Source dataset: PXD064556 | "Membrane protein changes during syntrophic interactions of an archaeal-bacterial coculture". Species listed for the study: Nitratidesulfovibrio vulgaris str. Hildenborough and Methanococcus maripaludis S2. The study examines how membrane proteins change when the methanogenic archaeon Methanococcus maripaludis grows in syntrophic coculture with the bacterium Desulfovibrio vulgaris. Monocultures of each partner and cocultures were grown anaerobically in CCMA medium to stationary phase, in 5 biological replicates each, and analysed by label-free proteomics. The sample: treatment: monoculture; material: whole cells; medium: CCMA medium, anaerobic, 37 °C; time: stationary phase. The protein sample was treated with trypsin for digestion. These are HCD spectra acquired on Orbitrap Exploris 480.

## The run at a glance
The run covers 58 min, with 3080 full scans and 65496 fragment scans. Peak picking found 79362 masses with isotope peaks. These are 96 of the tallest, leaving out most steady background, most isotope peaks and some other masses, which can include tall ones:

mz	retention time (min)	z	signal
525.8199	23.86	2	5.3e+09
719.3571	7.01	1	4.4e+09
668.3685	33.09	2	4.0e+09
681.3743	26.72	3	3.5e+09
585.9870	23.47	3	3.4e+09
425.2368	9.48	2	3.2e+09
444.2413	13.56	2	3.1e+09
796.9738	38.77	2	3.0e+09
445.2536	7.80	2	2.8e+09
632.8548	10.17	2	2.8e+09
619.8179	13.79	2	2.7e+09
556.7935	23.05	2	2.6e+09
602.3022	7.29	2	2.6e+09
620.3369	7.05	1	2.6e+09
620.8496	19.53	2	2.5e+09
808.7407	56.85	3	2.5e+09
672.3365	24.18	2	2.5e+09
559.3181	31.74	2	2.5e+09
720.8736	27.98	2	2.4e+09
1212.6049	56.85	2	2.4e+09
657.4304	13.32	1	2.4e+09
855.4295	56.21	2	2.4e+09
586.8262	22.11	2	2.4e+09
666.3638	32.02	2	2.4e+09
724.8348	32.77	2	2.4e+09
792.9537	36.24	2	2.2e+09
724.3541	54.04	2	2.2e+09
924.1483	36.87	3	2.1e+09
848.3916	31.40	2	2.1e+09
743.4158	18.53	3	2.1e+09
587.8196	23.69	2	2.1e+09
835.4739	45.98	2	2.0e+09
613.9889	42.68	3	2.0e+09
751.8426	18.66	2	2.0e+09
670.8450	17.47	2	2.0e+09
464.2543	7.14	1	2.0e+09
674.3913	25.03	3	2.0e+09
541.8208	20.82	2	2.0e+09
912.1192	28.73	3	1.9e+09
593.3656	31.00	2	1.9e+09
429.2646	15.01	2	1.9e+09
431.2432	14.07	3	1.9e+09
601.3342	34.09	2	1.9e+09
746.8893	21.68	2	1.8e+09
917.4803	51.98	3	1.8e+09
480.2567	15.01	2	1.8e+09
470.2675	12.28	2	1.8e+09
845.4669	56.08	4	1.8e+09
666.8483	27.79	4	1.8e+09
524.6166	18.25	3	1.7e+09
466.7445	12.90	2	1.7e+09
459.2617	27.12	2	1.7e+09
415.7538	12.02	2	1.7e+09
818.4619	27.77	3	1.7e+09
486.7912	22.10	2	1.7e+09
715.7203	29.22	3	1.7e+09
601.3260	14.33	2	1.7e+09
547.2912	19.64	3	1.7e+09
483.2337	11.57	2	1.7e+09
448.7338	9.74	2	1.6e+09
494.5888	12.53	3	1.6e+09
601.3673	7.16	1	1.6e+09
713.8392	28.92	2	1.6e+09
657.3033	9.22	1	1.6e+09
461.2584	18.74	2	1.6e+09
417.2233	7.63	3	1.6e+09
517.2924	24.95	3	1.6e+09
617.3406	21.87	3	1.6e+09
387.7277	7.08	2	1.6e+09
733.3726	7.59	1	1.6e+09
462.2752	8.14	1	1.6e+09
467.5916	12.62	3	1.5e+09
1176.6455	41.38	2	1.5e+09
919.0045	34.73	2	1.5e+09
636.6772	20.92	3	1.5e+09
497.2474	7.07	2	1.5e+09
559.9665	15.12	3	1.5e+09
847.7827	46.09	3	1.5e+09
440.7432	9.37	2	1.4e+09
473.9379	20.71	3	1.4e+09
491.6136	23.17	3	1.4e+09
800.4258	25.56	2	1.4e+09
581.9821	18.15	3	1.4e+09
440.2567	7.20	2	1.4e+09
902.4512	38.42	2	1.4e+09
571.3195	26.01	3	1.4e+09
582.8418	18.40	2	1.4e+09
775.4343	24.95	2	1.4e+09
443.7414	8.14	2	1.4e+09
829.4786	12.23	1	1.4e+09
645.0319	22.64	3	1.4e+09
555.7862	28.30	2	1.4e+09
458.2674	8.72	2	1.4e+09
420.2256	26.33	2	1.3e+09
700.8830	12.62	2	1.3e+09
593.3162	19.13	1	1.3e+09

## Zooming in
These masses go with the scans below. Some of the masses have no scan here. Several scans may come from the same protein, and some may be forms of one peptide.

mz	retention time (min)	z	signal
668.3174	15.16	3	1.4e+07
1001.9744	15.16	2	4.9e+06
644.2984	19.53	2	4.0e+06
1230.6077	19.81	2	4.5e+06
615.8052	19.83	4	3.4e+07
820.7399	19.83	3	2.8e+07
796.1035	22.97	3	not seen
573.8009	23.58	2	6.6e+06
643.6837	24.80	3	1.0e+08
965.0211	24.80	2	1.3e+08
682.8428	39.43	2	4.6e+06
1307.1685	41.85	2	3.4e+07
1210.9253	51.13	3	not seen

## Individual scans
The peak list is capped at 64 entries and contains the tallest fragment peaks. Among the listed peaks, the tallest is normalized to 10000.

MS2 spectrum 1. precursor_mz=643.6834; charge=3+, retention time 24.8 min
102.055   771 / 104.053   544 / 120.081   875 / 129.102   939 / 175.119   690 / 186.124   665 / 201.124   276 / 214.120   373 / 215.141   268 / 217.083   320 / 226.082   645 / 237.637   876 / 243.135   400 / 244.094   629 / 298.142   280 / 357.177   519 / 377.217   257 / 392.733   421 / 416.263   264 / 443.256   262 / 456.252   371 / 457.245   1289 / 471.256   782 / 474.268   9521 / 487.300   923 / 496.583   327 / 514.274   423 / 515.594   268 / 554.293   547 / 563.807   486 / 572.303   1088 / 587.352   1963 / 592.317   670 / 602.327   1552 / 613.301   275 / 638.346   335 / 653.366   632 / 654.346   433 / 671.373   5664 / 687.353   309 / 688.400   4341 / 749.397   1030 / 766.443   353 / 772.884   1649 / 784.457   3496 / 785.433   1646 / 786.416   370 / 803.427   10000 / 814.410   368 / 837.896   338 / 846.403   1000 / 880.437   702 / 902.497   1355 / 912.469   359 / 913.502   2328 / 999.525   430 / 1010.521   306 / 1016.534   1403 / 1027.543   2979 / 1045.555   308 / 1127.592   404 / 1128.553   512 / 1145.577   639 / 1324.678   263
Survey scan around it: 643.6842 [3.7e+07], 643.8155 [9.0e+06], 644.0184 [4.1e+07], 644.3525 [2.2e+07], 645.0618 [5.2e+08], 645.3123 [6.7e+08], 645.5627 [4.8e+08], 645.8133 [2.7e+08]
Best match: KQDVTVIENVDTLPTTR
How sure: 99%
From: Transcription factor S (rpm, Q6LXC3)
Fragment annotation:
102.055  Imm-E
120.081  b2-18^2
175.119  y1
186.124  internal-NV-28
201.124  internal-VT
214.120  internal-NV
215.141  internal-TL
217.083  internal-DT
237.637  y4^2
243.135  internal-IE
244.094  internal-QD
357.177  internal-IEN
377.217  y3
392.733  b7^2
456.252  y4-18
471.256  b4
474.268  y4
514.274  b9^2
554.293  b5-18
563.807  b10^2
572.303  b5
587.352  y5
653.366  b6-18
654.346  b6-17
671.373  b6
688.400  y6
766.443  b7-18
784.457  b7
803.427  y7
902.497  y8
913.502  b8
1010.521  b9-17
1016.534  y9
1027.543  b9
1128.553  y10-17
1145.577  y10
1324.678  b12-18
Probable co-eluting peptide: GATVHGHSLRLDENGMM[Oxidation]FDALQR, charge 4, m/z 643.56; its peaks: y3 416.263, y4 487.300, y5 602.327, y6 749.397

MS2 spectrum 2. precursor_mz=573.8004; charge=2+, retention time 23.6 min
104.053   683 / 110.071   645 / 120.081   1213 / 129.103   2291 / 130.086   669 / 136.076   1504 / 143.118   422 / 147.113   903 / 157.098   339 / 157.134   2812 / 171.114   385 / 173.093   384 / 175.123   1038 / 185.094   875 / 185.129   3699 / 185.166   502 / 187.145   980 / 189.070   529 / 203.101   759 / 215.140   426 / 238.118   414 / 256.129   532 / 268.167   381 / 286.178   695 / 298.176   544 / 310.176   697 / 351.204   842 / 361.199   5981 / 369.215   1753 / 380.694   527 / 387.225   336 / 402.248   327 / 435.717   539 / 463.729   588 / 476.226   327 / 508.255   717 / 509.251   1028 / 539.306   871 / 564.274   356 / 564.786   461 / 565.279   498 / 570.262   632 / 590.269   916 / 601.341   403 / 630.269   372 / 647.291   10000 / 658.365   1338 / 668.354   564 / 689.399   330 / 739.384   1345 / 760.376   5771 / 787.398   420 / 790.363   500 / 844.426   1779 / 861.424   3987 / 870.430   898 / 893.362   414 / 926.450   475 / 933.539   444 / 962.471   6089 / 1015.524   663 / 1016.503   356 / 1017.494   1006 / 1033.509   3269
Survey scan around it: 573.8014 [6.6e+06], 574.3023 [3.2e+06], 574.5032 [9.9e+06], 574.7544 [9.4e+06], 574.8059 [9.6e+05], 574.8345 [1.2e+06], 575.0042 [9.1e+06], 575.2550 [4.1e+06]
Best match: IATTIGNDWR
How sure: 99%
From: Proteinase inhibitor I42 chagasin domain-containing protein (MMP0638, Q6LZI9)
Fragment annotation:
143.118  internal-IG-28
157.134  a2
171.114  internal-IG
173.093  internal-AT
185.094  internal-TT-18
185.129  b2
187.145  internal-TI-28
203.101  internal-TT
215.140  internal-TI
268.167  b3-18
286.178  b3
361.199  y2
369.215  b4-18
380.694  y6^2
387.225  b4
476.226  y3
508.255  y9-18^2
590.269  y4
630.269  y5-17
647.291  y5
760.376  y6
861.424  y7
962.471  y8
1033.509  y9

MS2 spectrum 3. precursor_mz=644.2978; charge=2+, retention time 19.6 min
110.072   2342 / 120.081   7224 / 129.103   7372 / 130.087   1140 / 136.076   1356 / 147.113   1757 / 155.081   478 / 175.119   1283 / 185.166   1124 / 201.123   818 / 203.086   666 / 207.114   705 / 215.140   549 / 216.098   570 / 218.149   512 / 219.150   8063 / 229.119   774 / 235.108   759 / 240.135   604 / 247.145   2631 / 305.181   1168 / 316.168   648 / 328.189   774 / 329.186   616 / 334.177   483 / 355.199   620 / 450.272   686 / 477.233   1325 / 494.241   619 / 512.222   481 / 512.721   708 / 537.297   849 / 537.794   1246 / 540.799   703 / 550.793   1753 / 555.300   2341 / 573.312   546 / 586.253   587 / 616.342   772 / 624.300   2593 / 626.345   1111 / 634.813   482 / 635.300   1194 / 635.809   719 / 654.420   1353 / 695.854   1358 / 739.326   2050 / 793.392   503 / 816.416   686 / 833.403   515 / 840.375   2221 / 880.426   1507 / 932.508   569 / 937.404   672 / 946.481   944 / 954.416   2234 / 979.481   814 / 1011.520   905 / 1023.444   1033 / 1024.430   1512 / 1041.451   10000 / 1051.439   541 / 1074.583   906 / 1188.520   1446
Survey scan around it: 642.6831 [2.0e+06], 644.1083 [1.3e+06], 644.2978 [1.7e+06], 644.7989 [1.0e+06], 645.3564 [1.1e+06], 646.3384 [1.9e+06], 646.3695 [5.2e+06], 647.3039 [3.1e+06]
Best match: VFSNTDFGDSAK
How sure: 99%
From: Proteinase inhibitor I42 chagasin domain-containing protein (MMP0638, Q6LZI9)
Fragment annotation:
120.081  Imm-F
129.103  y1-18
130.087  y1-17
147.113  y1
201.123  y2-17
207.114  internal-FS-28
216.098  internal-NT
218.149  y2
219.150  a2
235.108  internal-FS
247.145  b2
305.181  y3
316.168  b3-18
334.177  b3
477.233  y5
512.222  y10-18^2
512.721  y10-17^2
586.253  y11-17^2
624.300  y6
635.300  p-18^2
739.326  y7
840.375  y8
954.416  y9
1023.444  y10-18
1024.430  y10-17
1041.451  y10
1188.520  y11

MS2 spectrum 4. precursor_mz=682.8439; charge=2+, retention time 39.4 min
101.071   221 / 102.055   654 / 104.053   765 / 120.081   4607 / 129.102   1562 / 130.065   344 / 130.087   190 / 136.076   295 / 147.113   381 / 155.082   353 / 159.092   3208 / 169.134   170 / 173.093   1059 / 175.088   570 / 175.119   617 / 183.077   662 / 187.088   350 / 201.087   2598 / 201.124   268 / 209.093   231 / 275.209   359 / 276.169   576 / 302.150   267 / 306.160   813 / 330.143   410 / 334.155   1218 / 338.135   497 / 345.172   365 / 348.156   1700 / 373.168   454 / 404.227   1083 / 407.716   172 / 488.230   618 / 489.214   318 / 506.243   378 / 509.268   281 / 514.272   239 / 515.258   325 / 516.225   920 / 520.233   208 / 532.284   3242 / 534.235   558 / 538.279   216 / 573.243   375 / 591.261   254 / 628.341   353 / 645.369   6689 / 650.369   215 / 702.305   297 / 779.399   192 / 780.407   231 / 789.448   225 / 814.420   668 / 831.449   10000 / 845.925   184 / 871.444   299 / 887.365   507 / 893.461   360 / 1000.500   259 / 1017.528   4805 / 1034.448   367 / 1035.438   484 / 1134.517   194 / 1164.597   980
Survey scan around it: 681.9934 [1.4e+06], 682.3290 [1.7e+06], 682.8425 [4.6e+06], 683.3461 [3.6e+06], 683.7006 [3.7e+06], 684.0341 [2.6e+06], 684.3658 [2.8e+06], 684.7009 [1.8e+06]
Best match: EAFWWLQQTR
How sure: 99%
From: Transcription factor S (rpm, Q6LXC3)
Fragment annotation:
101.071  Imm-Q
102.055  a1
120.081  Imm-F
159.092  Imm-W
173.093  a2
175.119  y1
183.077  b2-18
201.087  b2
276.169  y2
306.160  internal-FW-28
330.143  b3-18
334.155  internal-FW
345.172  internal-WW-28
348.156  b3
373.168  internal-WW
404.227  y3
407.716  y6-17^2
506.243  a4
509.268  y7^2
514.272  y4-18
515.258  y4-17
516.225  b4-18
520.233  internal-FWW
532.284  y4
534.235  b4
628.341  y5-17
645.369  y5
702.305  b5-18
814.420  y6-17
831.449  y6
1000.500  y7-17
1017.528  y7
1164.597  y8

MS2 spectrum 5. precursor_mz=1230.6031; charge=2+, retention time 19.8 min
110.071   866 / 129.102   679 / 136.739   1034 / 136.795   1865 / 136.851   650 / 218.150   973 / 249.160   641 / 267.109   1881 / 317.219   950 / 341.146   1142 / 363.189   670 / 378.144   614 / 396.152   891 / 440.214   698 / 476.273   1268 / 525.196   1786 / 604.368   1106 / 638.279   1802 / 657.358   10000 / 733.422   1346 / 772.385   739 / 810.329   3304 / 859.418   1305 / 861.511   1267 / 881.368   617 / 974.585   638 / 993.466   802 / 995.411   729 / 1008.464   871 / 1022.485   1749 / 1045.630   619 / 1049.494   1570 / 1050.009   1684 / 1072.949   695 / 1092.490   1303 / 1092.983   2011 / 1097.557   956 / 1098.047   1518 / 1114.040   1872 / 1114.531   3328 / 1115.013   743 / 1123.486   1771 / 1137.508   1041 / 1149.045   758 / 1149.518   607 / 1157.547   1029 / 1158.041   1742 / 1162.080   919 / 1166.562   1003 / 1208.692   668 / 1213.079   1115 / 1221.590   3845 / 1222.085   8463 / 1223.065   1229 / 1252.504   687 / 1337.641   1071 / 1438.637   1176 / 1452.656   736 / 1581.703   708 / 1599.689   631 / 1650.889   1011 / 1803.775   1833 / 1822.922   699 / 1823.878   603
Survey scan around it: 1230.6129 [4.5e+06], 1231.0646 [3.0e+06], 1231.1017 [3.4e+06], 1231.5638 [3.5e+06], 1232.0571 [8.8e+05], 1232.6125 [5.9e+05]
Best match: HEEELGDANQEYALKEKIESK
How sure: 99%
From: Transcription factor S (rpm, Q6LXC3)
Fragment annotation:
110.071  Imm-H
129.102  y1-18
267.109  b2
363.189  y3
378.144  b3-18
396.152  b3
476.273  y4
525.196  b4
604.368  y5
638.279  b5
810.329  b7
861.511  y7
881.368  b8
974.585  y8
995.411  b9
1045.630  y9
1097.557  y19^2
1114.040  b19^2
1149.045  b20-17^2
1157.547  b20^2
1158.041  b20^2 isotope
1162.080  y20^2
1208.692  y10
1221.590  p-18^2
1222.085  p-17^2
1252.504  b11
1581.703  b14-18
1599.689  b14
1650.889  y14
1822.922  y16
Probable co-eluting peptide: YLSGENSKEDSLDYSDPNEVAK, charge 2, m/z 1230.55; its peaks: y2 218.150, y3 317.219, y6 657.358, y7 772.385, y8 859.418, b9 1008.464, y9 1022.485, y10 1137.508, b13 1438.637, y13 1452.656

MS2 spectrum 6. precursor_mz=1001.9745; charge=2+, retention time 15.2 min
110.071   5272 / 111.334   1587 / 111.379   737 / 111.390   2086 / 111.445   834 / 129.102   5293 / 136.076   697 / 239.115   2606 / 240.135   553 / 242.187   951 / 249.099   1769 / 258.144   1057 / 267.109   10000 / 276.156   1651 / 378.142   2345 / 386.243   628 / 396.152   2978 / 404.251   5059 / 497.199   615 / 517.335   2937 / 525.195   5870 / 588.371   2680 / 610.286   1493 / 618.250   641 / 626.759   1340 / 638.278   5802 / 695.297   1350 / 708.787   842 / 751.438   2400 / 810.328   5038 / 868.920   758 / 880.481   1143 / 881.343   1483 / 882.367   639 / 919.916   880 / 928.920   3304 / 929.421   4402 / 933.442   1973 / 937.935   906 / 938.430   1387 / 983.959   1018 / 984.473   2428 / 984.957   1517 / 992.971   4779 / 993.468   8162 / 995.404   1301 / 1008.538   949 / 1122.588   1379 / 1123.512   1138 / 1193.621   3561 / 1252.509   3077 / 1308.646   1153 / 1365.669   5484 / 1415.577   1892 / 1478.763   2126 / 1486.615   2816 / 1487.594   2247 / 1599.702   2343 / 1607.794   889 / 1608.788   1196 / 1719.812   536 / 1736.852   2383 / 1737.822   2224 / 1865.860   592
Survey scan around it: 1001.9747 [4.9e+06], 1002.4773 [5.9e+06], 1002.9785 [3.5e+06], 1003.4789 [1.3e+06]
Compared with scan 5, the neutral mass is about 457.26 Da lighter. Recurring here: that scan's b2, b3, b4, b5, b7, b9, b11 and b14. Moved by the same mass, divided by the ion's charge: that scan's b20^2 to 928.920 (b16^2 here), y7 to 404.251 (y3 here), y8 to 517.335 (y4 here), y9 to 588.371 (y5 here), y10 to 751.438 (y6 here).
Best match: HEEELGDANQEYALKEK
How sure: 99%
From: Transcription factor S (rpm, Q6LXC3)
Fragment annotation:
110.071  Imm-H
129.102  y1-18
136.076  Imm-Y
239.115  a2
242.187  internal-LK
249.099  b2-18
258.144  y2-18
267.109  b2
276.156  y2
378.142  b3-18
386.243  y3-18
396.152  b3
404.251  y3
497.199  a4
517.335  y4
525.195  b4
588.371  y5
610.286  a5
618.250  b11-17^2
626.759  b11^2
638.278  b5
695.297  b6
751.438  y6
810.328  b7
868.920  y15^2
880.481  y7
919.916  b16-18^2
928.920  b16^2
929.421  b16^2 isotope
933.442  y16^2
992.971  p-18^2
993.468  p-17^2
995.404  b9
1008.538  y8
1122.588  y9
1193.621  y10
1252.509  b11
1308.646  y11
1365.669  y12
1415.577  b12
1478.763  y13
1486.615  b13
1599.702  b14
1607.794  y14
1608.788  y14 isotope
1719.812  y15-17
1736.852  y15

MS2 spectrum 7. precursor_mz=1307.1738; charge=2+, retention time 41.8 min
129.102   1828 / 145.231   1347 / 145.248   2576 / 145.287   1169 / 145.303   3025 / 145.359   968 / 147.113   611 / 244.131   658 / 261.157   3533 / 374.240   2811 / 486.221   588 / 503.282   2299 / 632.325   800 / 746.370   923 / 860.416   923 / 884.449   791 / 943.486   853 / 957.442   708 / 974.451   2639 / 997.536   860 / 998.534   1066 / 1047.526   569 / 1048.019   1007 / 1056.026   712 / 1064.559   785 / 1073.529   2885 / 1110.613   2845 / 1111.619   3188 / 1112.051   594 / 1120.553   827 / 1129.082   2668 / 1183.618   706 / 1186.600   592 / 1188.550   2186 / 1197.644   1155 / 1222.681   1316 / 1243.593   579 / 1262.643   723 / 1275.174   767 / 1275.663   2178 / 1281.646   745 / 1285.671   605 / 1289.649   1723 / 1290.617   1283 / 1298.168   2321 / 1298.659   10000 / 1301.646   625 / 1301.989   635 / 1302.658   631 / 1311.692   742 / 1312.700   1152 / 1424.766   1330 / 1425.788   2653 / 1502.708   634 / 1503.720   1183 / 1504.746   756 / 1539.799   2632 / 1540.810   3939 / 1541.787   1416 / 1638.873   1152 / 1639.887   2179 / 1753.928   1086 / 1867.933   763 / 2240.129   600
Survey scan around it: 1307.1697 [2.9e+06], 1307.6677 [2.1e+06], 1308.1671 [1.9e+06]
Best match: no confident match

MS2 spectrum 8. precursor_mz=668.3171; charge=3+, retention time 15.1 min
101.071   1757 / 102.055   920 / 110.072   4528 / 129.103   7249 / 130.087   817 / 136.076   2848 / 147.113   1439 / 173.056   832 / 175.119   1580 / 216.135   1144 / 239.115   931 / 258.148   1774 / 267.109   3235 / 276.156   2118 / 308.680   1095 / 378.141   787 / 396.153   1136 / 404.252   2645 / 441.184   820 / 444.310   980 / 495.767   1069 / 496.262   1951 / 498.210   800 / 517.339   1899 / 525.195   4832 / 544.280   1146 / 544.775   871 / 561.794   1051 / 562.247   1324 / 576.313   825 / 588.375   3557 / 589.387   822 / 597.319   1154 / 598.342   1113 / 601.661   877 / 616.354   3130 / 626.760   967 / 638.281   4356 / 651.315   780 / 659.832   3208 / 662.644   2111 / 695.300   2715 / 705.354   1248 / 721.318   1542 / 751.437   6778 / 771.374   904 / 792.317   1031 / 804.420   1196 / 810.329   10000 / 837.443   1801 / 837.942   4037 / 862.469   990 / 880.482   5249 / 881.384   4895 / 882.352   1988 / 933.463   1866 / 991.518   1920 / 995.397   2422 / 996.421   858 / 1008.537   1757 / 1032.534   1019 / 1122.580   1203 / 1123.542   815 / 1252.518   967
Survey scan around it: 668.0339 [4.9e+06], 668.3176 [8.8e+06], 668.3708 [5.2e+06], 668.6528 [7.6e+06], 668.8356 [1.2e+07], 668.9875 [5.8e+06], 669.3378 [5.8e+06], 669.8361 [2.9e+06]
The same neutral mass as scan 6, at another charge and at about the same time. Shared peaks include scan 6's y2, y3, y4, y5, y6, y7, y8 and y9.
Best match: HEEELGDANQEYALKEK
How sure: 99%
From: Transcription factor S (rpm, Q6LXC3)
Fragment annotation:
101.071  Imm-Q
102.055  Imm-E
110.072  Imm-H
129.103  y1-18
130.087  y1-17
136.076  Imm-Y
147.113  y1
173.056  internal-GD
239.115  a2
258.148  y2-18
267.109  b2
276.156  y2
378.141  b3-18
396.153  b3
404.252  y3
441.184  b8^2
495.767  y8-18^2
496.262  y8-17^2
498.210  b9^2
517.339  y4
525.195  b4
561.794  y9^2
588.375  y5
597.319  y10^2
626.760  b11^2
638.281  b5
662.644  p-17^3
695.300  b6
751.437  y6
792.317  b7-18
810.329  b7
862.469  y7-18
880.482  y7
991.518  y8-17
1008.537  y8
1122.580  y9
1252.518  b11
Probable co-eluting peptide: LSKPTDKTVVEVEDASKR, charge 3, m/z 668.03; its peaks: y1 175.119, y5 576.313, y6 705.354, y7 804.420, y8 933.463, y9 1032.534

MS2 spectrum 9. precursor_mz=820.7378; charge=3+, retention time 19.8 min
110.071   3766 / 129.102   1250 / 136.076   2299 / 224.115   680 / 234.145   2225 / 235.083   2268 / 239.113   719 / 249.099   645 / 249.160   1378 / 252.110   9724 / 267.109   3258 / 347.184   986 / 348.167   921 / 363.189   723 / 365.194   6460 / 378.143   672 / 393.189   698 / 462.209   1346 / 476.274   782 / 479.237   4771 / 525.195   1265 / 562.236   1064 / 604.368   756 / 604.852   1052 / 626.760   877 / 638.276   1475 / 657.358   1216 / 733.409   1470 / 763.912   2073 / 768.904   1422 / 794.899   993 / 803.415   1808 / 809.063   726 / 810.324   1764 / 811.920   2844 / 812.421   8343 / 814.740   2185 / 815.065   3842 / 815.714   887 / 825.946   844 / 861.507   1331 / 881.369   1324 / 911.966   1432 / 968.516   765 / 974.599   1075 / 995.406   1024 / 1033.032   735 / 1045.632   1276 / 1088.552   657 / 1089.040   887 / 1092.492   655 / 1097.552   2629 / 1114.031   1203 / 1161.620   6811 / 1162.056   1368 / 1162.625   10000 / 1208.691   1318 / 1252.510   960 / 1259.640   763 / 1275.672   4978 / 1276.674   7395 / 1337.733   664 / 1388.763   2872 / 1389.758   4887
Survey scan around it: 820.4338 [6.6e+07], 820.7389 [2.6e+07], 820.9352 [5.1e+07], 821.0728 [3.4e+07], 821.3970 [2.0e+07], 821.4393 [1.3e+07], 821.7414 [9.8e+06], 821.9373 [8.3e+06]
Same neutral mass as scan 5, at another charge and at about the same time. Shared peaks include scan 5's y4, y5, y7, y8, y9, y10, y19^2 and y20^2.
Best match: HEEELGDANQEYALKEKIESK
How sure: 99%
From: Transcription factor S (rpm, Q6LXC3)
Fragment annotation:
110.071  Imm-H
129.102  y1-18
136.076  Imm-Y
234.145  y2
239.113  a2
249.099  b2-18
267.109  b2
363.189  y3
378.143  b3-18
476.274  y4
525.195  b4
562.236  b10^2
604.368  y5
604.852  y10^2
626.760  b11^2
638.276  b5
733.409  y6
810.324  b7
814.740  p-18^3
815.065  p-17^3
825.946  y14^2
861.507  y7
881.369  b8
911.966  y16^2
968.516  y17^2
974.599  y8
995.406  b9
1033.032  y18^2
1045.632  y9
1088.552  y19-18^2
1089.040  y19-17^2
1097.552  y19^2
1114.031  b19^2
1162.056  y20^2
1208.691  y10
1252.510  b11
1337.733  y11
Probable co-eluting peptide: NHLNPNYELEKLR, charge 2, m/z 820.43; its peaks: b2 252.110, b3 365.194, b4 479.237, y10 1275.672, y11 1388.763

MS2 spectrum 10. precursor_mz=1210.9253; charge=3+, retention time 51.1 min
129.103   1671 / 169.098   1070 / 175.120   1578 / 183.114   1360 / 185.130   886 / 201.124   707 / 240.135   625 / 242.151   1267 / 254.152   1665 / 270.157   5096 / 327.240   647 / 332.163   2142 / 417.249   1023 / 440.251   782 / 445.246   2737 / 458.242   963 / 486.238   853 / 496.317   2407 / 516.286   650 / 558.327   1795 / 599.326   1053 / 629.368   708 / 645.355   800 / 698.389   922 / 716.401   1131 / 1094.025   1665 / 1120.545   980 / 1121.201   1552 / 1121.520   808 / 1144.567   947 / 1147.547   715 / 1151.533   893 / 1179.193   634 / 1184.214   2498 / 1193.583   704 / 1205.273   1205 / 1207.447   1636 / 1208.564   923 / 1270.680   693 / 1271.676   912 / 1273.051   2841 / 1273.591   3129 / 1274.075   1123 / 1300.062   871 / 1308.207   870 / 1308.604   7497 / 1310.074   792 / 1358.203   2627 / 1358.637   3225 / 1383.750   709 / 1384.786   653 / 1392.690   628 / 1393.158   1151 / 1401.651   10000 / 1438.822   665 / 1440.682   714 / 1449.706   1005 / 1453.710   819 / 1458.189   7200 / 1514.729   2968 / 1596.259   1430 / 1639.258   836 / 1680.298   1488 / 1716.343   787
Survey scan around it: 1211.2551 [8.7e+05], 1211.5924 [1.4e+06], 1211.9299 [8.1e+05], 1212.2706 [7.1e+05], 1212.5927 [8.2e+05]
Best match: no reliable match

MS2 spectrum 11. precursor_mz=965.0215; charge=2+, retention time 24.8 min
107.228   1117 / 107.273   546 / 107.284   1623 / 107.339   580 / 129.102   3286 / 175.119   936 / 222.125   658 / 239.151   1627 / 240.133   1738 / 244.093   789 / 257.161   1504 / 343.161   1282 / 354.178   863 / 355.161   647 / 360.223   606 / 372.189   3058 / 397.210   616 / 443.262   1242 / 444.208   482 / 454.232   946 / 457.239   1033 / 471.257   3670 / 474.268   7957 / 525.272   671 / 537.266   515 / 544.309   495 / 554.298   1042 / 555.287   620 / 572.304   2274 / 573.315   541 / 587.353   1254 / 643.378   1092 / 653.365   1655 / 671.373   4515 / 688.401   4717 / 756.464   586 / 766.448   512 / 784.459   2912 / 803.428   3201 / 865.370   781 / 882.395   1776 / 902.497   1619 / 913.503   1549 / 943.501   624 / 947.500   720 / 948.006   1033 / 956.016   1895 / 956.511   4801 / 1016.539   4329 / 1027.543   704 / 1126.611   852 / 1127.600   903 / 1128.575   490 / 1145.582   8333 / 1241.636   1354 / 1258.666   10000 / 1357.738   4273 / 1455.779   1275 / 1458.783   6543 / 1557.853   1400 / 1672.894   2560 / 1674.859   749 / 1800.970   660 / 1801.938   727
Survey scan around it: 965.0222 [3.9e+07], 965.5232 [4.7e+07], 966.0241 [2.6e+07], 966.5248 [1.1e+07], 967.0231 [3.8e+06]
Same neutral mass as scan 1, at another charge and at about the same time. Recurring here: that scan's y1, y4, y5, y6, y7, y8, y9 and y10.
Best match: KQDVTVIENVDTLPTTR
How sure: 99%
From: Transcription factor S (rpm, Q6LXC3)
Fragment annotation:
175.119  y1
239.151  b2-18
240.133  b2-17
244.093  internal-QD
257.161  b2
343.161  internal-QDV
354.178  b3-18
355.161  b3-17
372.189  b3
443.262  a4
444.208  internal-QDVT
454.232  b4-17
457.239  y4-17
471.257  b4
474.268  y4
544.309  a5
554.298  b5-18
572.304  b5
587.353  y5
643.378  a6
653.365  b6-18
671.373  b6
688.401  y6
756.464  a7
766.448  b7-18
784.459  b7
803.428  y7
902.497  y8
913.503  b8
956.016  p-18^2
956.511  p-17^2
1016.539  y9
1027.543  b9
1126.611  b10
1145.582  y10
1241.636  b11
1258.666  y11
1357.738  y12
1455.779  b13
1458.783  y13
1557.853  y14

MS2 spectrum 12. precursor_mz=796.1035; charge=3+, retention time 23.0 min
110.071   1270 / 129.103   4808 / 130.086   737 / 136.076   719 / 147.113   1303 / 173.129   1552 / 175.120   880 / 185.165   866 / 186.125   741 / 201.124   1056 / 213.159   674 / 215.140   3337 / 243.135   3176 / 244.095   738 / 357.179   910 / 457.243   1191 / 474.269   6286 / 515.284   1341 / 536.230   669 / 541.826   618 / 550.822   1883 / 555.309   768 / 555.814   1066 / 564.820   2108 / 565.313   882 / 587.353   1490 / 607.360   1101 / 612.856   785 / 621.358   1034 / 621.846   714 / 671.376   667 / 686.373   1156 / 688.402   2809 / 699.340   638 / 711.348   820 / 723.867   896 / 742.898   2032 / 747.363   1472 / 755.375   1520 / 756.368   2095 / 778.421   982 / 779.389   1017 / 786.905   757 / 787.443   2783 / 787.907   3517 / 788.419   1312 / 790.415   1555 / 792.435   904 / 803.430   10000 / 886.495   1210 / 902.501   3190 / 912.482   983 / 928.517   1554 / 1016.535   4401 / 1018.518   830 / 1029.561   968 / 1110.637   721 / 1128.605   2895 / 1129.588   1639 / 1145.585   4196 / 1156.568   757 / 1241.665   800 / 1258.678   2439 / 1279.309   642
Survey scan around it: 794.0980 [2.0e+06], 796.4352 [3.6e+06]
Against scan 11, the neutral mass is about 457.26 Da heavier. Recurring here: that scan's y4, y5, y6, y7, y8, y9, y10 and y11. Moved by the same mass: scan 11's b4 to 928.517 (b8 here), b5 to 1029.561 (b9 here).
Best match: IESKKQDVTVIENVDTLPTTR
How sure: 99%
From: Transcription factor S (rpm, Q6LXC3)
Fragment annotation:
173.129  internal-VT-28
175.120  y1
185.165  internal-VI-28
201.124  internal-VT
213.159  internal-VI
215.140  a2
243.135  b2
244.095  internal-QD
357.179  internal-IEN
457.243  y4-17
474.269  y4
515.284  b9^2
555.814  b10-18^2
564.820  b10^2
587.353  y5
612.856  b11-17^2
621.358  b11^2
671.376  y6-17
688.402  y6
742.898  b13^2
792.435  b14^2
803.430  y7
902.501  y8
928.517  b8
1016.535  y9
1029.561  b9
1145.585  y10
1258.678  y11

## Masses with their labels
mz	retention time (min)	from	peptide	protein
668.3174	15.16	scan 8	HEEELGDANQEYALKEK	rpm
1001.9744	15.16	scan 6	HEEELGDANQEYALKEK	rpm
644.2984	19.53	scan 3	VFSNTDFGDSAK	Proteinase inhibitor I42 chagasin domain-containing protein (Q6LZI9)
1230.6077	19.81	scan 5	HEEELGDANQEYALKEKIESK	rpm
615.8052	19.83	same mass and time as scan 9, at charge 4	HEEELGDANQEYALKEKIESK	rpm
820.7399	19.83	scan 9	HEEELGDANQEYALKEKIESK	rpm
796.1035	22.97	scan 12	IESKKQDVTVIENVDTLPTTR	rpm
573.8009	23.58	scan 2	IATTIGNDWR	Proteinase inhibitor I42 chagasin domain-containing protein (Q6LZI9)
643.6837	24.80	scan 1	KQDVTVIENVDTLPTTR	rpm
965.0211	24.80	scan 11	KQDVTVIENVDTLPTTR	rpm
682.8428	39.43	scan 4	EAFWWLQQTR	rpm
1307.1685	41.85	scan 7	not assigned	-
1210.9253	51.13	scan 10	not assigned	-

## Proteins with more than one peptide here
- Scans 1, 4, 5, 6, 8, 9, 11 and 12: 5 peptides of Transcription factor S (rpm, Q6LXC3). These scans cover residues 26-63 and 73-82 of its 105 residues.
- Scans 2 and 3: 2 peptides of Proteinase inhibitor I42 chagasin domain-containing protein (MMP0638, Q6LZI9). These scans cover residues 316-327 and 408-417 of its 745 residues.